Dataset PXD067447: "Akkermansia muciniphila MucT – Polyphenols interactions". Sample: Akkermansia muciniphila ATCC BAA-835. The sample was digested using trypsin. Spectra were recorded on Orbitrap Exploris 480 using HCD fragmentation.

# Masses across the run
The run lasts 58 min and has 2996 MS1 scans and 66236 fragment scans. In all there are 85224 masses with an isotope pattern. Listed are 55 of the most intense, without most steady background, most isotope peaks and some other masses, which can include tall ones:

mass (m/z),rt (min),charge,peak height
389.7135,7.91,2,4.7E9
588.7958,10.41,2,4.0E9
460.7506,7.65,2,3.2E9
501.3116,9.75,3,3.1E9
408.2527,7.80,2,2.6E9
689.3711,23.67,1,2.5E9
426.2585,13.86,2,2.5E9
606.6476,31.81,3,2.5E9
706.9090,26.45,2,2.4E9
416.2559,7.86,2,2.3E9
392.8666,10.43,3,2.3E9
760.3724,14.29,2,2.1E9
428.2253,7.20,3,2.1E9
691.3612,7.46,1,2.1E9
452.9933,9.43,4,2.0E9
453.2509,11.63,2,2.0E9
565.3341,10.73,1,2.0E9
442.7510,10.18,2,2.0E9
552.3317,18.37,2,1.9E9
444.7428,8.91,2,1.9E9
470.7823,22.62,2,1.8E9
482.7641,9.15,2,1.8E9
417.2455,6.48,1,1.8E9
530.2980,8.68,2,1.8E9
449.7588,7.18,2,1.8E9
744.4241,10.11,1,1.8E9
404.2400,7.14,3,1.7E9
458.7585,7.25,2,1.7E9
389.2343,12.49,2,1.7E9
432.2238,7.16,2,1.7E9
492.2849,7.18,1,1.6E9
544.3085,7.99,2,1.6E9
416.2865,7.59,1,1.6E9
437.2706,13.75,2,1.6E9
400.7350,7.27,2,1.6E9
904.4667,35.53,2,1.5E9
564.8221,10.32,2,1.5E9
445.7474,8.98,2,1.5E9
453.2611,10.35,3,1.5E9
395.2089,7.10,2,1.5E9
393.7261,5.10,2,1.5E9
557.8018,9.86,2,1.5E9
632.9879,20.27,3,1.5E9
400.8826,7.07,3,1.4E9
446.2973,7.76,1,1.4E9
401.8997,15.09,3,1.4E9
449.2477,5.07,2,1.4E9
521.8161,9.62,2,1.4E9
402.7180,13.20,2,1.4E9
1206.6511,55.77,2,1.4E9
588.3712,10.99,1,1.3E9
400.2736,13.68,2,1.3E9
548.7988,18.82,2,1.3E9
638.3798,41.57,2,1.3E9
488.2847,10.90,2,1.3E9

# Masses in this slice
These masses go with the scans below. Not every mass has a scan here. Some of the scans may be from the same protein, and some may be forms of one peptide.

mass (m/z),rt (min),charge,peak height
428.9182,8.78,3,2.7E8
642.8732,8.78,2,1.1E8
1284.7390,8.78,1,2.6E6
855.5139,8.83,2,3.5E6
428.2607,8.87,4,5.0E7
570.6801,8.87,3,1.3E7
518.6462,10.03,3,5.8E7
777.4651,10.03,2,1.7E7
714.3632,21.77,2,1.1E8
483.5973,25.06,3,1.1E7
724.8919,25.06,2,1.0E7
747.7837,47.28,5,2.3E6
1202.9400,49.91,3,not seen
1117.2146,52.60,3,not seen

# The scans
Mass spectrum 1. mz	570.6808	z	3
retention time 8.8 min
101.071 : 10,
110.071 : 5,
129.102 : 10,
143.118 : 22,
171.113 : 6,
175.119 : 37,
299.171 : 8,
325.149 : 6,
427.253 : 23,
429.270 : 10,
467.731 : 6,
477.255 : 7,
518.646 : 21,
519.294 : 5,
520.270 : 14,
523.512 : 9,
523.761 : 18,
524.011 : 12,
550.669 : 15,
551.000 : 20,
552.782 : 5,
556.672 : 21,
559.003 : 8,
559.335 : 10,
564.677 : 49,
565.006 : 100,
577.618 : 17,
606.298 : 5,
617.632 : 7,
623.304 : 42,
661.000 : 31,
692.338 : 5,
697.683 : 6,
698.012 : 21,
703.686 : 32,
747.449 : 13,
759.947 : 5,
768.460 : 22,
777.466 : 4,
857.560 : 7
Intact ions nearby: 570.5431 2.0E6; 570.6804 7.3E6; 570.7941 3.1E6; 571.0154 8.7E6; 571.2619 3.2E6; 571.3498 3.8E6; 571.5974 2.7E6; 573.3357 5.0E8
Top hit: RLRKPSDSVIVQRR
Match confidence: tentative
Protein: Large ribosomal subunit protein uL2 (rplB, B2UMT7), if the peptide is right
Explained peaks:
y1+ +R 175.119
y7++ 429.270
y13++ 777.466
y13+++ 518.646
b7++ 427.253
b13++ 768.460
b13-NH3++ 759.947
precursor-H2O+++ 564.677
precursor-NH3+++ 565.006
immonium Q 101.071

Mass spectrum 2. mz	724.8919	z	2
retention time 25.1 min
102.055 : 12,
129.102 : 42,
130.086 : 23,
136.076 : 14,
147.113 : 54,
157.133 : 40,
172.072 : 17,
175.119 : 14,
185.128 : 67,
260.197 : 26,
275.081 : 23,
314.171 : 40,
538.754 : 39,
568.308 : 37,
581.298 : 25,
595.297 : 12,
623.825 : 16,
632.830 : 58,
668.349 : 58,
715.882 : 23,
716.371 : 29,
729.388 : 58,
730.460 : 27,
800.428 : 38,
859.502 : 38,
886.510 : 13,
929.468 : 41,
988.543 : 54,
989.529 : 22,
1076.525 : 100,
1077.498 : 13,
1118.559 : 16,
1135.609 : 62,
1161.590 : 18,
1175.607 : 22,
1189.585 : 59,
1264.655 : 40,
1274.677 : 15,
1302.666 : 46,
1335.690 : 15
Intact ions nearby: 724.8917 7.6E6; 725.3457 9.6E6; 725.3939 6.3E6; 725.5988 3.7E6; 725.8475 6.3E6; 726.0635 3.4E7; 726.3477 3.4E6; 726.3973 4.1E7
Top hit: LAEFEESRNLLK
Match confidence: firm
Protein: Signal peptidase I (Amuc_1465, B2UL14)
Explained peaks:
y1+ +K 147.113
y2+ +L 260.197
y6+ 730.460
y7+ +E 859.502
y8+ +E 988.543
y9+ +F 1135.609
y9++ 568.308
y10+ +E 1264.655
y10++ 632.830
y11+ +A 1335.690
y11++ 668.349
b2+ +LA 185.128
b3+ +E 314.171
b9++ 538.754
b10+ +L 1189.585
b10++ 595.297
b11+ +L 1302.666
y1-H2O+ 129.102
y1-NH3+ 130.086
y10-H2O++ 623.825
a2+ 157.133
a10+ 1161.590
a11+ 1274.677
precursor-H2O++ 715.882
precursor-NH3++ 716.371
immonium E 102.055
Probable second peptide in the scan: NGCVFEAPVQTER (2+, m/z 725.34): b2+ 172.072, y1+ 175.119, b3+ 275.081, y6+ 729.388, y7+ 800.428, y8+ 929.468, y10+ 1175.607

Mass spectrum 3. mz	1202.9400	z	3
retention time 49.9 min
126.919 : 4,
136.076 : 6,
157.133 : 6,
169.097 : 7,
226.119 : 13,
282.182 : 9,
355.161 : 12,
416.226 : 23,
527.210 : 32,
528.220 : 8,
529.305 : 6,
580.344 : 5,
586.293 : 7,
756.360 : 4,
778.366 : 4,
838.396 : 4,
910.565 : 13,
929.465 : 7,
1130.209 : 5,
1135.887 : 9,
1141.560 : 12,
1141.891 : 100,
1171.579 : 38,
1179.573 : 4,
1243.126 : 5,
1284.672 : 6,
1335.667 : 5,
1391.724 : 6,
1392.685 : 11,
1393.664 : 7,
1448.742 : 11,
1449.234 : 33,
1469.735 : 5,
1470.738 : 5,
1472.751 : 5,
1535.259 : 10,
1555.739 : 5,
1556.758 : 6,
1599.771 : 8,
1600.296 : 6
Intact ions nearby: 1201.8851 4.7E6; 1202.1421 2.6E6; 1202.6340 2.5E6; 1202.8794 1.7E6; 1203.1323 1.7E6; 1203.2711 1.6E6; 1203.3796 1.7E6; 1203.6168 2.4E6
Top hit: ALPQEGDPTLMQKIGDMILYGGSYVHETASKEK
Match confidence: tentative
Protein: Signal peptidase I (Amuc_1465, B2UL14), if the peptide is right
Explained peaks:
y8+ 929.465
y12+ 1335.667
y13+ +G 1392.685
y14+ +Y 1555.739
y14++ 778.366
y26++ 1448.742
y31+++ 1141.560
b3+ +ALP 282.182
b13-H2O+ 1391.724
a2+ 157.133
immonium Y 136.076
y26++ iso1 1449.234

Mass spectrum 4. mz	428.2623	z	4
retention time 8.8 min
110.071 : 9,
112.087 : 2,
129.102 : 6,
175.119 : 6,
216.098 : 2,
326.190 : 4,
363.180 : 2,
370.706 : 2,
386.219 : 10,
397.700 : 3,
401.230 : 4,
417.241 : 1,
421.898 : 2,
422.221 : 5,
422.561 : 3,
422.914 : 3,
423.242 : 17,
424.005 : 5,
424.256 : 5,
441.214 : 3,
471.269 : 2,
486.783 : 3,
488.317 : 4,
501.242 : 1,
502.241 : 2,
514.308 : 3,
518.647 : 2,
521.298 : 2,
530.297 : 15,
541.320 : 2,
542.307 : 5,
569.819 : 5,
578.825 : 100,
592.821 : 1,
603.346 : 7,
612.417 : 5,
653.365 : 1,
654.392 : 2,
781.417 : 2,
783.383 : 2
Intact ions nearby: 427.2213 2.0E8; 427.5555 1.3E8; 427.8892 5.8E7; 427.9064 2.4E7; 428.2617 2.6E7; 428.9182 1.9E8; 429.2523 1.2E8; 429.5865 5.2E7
Top hit: RLRKPSDSVIVQRR
Match confidence: good
Protein: Large ribosomal subunit protein uL2 (rplB, B2UMT7)
Explained peaks:
y1+ +R 175.119
y8++ 486.783
y9++ +S 530.297
y10++ +P 578.825
y10+++ 386.219
y13+++ +LRK 518.647
y4-NH3+ 541.320
y9-H2O++ 521.298
y10-H2O++ 569.819
precursor-NH3++++ 424.005
immonium R-NH3 112.087
precursor-NH3++++ iso1 424.256
Probable second peptide in the scan: VRSQAHDSILR (3+, m/z 427.91): b4+ 471.269, y4+ 488.317, b5+ 542.307, y5+ 603.346

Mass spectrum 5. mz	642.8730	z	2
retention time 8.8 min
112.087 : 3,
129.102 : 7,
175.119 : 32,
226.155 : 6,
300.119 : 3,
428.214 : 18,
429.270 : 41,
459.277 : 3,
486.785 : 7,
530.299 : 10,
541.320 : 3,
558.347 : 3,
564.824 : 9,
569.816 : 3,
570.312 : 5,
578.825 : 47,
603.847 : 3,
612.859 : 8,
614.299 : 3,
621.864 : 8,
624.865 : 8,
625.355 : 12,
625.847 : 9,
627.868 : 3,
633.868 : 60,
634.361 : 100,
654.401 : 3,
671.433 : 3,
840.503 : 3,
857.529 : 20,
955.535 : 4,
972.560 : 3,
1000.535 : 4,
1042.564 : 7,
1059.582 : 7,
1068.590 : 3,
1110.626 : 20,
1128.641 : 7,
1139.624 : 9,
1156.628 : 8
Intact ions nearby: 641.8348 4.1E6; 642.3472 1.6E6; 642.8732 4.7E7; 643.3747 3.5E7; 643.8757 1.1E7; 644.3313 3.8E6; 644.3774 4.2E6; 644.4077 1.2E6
Compared with scan 4, the neutral mass is about 425.29 Da lighter. Recurring here: scan 4's y1+, y8++, y9++ and y10++.
Top hit: KPSDSVIVQRR
Match confidence: firm
Protein: Large ribosomal subunit protein uL2 (rplB, B2UMT7)
Explained peaks:
y1+ +R 175.119
y3+ +QR 459.277
y4+ +V 558.347
y5+ +I 671.433
y7+ +SV 857.529
y7++ 429.270
y8+ +D 972.560
y8++ 486.785
y9+ +S 1059.582
y9++ 530.299
y10++ +P 578.825
b2+ +KP 226.155
b4+ +SD 428.214
b10+ 1110.626
y4-NH3+ 541.320
y5-NH3+ 654.401
y7-NH3+ 840.503
y8-NH3+ 955.535
y9-NH3+ 1042.564
y10-NH3+ 1139.624
y10-H2O++ 569.816
y10-NH3++ 570.312
precursor-H2O++ 633.868
precursor-NH3++ 634.361
internal PSD 300.119
immonium R-NH3 112.087

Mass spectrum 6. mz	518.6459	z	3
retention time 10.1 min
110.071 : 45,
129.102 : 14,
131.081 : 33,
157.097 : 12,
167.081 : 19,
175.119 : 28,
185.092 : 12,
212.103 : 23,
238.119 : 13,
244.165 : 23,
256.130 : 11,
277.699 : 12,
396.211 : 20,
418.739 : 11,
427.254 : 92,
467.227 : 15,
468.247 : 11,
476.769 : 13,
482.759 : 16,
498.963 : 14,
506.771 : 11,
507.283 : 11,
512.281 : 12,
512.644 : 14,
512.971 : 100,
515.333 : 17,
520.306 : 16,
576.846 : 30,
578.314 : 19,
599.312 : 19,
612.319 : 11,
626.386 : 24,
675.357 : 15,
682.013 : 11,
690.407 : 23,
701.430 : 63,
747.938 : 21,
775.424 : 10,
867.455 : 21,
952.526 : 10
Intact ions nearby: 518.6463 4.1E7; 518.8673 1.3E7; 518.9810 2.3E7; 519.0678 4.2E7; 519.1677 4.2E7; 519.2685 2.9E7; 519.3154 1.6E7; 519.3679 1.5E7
Top hit: RLRKPSDSVIVQR
Match confidence: firm
Protein: Large ribosomal subunit protein uL2 (rplB, B2UMT7)
Explained peaks:
y1+ +R 175.119
y4+ +IVQ 515.333
y6+ +SV 701.430
b4++ 277.699
b7++ +PSD 427.254
b9++ +SV 520.306
b10++ +I 576.846
b11++ +V 626.386
b12++ +Q 690.407
b7-NH3++ 418.739
precursor-H2O+++ 512.644
precursor-NH3+++ 512.971
internal PS-CO 157.097
internal PS-H2O 167.081
internal PS 185.092

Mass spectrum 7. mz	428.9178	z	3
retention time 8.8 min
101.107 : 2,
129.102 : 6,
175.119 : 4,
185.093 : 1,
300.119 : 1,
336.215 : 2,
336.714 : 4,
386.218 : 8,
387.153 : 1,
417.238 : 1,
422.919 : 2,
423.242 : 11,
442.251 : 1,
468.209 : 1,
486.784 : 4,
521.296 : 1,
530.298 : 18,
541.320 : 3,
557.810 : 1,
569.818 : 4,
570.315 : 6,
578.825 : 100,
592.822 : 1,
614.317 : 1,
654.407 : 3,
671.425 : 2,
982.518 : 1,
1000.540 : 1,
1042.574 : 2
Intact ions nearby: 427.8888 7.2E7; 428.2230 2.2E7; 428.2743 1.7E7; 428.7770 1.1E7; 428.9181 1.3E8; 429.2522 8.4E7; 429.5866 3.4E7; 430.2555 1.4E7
The same neutral mass as scan 5, in a different charge state and at about the same time. Recurring here: that scan's y1+, y5+, y8++, y9++ and y10++.
Top hit: KPSDSVIVQRR
Match confidence: firm
Protein: Large ribosomal subunit protein uL2 (rplB, B2UMT7)
Explained peaks:
y1+ +R 175.119
y5+ 671.425
y5++ 336.215
y8++ +DSV 486.784
y9++ +S 530.298
y10++ +P 578.825
y10+++ 386.218
b6+ 614.317
y3-NH3+ 442.251
y4-NH3+ 541.320
y5-NH3+ 654.407
y9-NH3+ 1042.574
y9-H2O++ 521.296
y10-H2O++ 569.818
y10-NH3++ 570.315
a1+ 101.107
precursor-H2O+++ 422.919
precursor-NH3+++ 423.242
internal PS 185.093
internal PSD 300.119
internal PSDS 387.153

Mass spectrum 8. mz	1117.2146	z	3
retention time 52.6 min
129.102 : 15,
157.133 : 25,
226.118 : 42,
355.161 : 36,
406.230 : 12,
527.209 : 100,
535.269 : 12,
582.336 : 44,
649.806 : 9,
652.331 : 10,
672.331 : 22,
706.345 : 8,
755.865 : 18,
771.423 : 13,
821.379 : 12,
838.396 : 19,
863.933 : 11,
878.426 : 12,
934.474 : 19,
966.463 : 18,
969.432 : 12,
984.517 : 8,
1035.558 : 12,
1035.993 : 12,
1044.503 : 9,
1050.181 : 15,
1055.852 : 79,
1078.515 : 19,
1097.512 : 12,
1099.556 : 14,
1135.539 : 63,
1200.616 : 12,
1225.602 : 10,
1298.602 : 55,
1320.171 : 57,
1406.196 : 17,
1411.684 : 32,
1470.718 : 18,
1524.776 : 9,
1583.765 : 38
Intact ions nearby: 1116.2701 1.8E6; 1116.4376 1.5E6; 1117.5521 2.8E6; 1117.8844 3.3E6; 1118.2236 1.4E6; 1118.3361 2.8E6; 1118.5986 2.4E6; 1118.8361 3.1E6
Top hit: ALPQEGDPTLMQKIGDMILYGGSYVHETASK
Match confidence: good
Protein: Signal peptidase I (Amuc_1465, B2UL14)
Explained peaks:
y4+ 406.230
y5+ +E 535.269
y6+ +H 672.331
y8+ +YV 934.474
y10+ +GS 1078.515
y11+ +G 1135.539
y12+ +Y 1298.602
y12++ 649.806
y13+ +L 1411.684
y13++ 706.345
y14+ +I 1524.776
y24++ 1320.171
y26++ +GD 1406.196
y27++ +E 1470.718
y29+++ +PQ 1055.852
y1-H2O+ 129.102
b20-NH3++ 1099.556
a2+ 157.133
internal PQ 226.118
internal PQE 355.161
internal PQEGD 527.209

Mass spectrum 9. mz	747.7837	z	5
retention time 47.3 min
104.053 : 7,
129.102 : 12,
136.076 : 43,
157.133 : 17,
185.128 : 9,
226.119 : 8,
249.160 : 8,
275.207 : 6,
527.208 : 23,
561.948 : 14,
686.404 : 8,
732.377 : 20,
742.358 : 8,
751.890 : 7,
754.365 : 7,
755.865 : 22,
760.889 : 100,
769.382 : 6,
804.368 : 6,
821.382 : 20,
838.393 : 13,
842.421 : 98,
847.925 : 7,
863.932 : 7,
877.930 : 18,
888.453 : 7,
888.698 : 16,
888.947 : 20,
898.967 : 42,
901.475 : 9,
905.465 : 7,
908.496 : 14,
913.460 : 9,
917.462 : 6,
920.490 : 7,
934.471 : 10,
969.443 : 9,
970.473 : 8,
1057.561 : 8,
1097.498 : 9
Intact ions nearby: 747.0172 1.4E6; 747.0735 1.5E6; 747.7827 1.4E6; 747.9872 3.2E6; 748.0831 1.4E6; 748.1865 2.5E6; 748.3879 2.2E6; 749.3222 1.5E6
Top hit: ALPQEGDPTLMQKIGDMILYGGSYVHETASKEKK
Match confidence: good
Protein: Signal peptidase I (Amuc_1465, B2UL14)
Explained peaks:
y2+ +KK 275.207
y9+ 1057.561
y13++ 732.377
y14++ +G 760.889
y15++ +Y 842.421
y15+++ 561.948
y16++ +L 898.967
b2+ +AL 185.128
b16++ 847.925
y1-H2O+ 129.102
y14-H2O++ 751.890
a2+ 157.133
precursor++++ 934.471
internal PQ 226.119
internal PQEGD 527.208
immonium M 104.053
immonium Y 136.076

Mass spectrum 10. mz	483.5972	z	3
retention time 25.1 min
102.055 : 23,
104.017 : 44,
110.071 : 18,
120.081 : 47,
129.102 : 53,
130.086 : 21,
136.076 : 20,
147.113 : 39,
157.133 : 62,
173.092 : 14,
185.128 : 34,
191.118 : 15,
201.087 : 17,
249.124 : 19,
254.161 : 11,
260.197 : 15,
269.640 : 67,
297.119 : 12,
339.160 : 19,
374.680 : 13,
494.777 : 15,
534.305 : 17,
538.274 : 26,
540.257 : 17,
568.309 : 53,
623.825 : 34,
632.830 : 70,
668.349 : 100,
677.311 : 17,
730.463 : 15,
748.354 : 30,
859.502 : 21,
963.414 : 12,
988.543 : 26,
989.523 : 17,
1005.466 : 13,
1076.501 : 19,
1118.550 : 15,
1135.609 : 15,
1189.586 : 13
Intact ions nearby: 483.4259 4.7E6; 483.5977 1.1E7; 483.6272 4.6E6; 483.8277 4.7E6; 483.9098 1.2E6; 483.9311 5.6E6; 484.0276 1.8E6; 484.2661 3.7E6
The same neutral mass as scan 2, at another charge and at about the same time. Shared peaks include scan 2's y2+, y6+, y7+, y8+, y9+, y9++, y10++ and y11++.
Top hit: LAEFEESRNLLK
Match confidence: firm
Protein: Signal peptidase I (Amuc_1465, B2UL14)
Explained peaks:
y1+ +K 147.113
y2+ +L 260.197
y6+ 730.463
y7+ +E 859.502
y8+ +E 988.543
y8++ 494.777
y9+ +F 1135.609
y9++ 568.309
y10++ +E 632.830
y11++ +A 668.349
b2+ +LA 185.128
b9+ 1076.501
b10+ +L 1189.586
y1-H2O+ 129.102
y1-NH3+ 130.086
y10-H2O++ 623.825
a2+ 157.133
internal AE-CO 173.092
internal AE 201.087
immonium E 102.055
immonium F 120.081

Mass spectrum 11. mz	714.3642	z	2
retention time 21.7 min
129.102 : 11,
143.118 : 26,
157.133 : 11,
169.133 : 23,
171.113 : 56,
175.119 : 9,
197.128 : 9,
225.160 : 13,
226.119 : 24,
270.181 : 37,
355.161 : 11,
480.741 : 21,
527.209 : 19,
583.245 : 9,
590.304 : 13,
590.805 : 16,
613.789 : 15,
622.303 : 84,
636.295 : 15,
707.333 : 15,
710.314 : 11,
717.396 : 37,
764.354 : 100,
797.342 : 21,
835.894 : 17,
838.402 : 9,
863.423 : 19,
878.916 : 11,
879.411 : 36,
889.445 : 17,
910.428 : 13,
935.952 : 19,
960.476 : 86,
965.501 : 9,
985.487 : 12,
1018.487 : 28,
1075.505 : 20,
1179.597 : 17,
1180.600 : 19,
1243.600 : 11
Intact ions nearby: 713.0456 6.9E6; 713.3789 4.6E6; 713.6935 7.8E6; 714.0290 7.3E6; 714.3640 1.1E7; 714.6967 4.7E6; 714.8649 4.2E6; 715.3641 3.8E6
Top hit: ALPQEGDPTLMQK
Match confidence: good
Protein: Signal peptidase I (Amuc_1465, B2UL14)
Explained peaks:
y6+ 717.396
y8+ +GD 889.445
y9+ +E 1018.487
y11+ +PQ 1243.600
y11++ 622.303
y1-H2O+ 129.102
y11-NH3++ 613.789
a2+ 157.133
internal PQE 355.161
internal PQEGD 527.209

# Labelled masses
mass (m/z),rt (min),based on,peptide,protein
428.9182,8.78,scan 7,KPSDSVIVQRR,rplB
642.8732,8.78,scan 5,KPSDSVIVQRR,rplB
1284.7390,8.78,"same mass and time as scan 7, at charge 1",KPSDSVIVQRR,rplB
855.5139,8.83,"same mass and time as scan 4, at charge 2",RLRKPSDSVIVQRR,rplB
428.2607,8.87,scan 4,RLRKPSDSVIVQRR,rplB
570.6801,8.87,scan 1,RLRKPSDSVIVQRR (uncertain),"rplB, if the peptide is right"
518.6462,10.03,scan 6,RLRKPSDSVIVQR,rplB
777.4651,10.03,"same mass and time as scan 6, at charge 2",RLRKPSDSVIVQR,rplB
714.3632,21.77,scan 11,ALPQEGDPTLMQK,Signal peptidase I (B2UL14)
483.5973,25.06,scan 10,LAEFEESRNLLK,Signal peptidase I (B2UL14)
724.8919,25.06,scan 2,LAEFEESRNLLK,Signal peptidase I (B2UL14)
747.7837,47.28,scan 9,ALPQEGDPTLMQKIGDMILYGGSYVHETASKEKK,Signal peptidase I (B2UL14)
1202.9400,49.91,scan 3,ALPQEGDPTLMQKIGDMILYGGSYVHETASKEK (uncertain),"Signal peptidase I (B2UL14), if the peptide is right"
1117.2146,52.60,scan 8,ALPQEGDPTLMQKIGDMILYGGSYVHETASK,Signal peptidase I (B2UL14)

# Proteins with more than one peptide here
- Scans 2, 8, 9, 10 and 11: 4 peptides of Signal peptidase I (Amuc_1465, B2UL14). These scans cover residues 69-80 and 154-187 of its 431 residues. Scan 3 may belong here too.
- Scans 4, 5, 6 and 7: 3 peptides of Large ribosomal subunit protein uL2 (rplB, B2UMT7). These scans cover residues 262-275 of its 278 residues. Scan 1 may belong here too.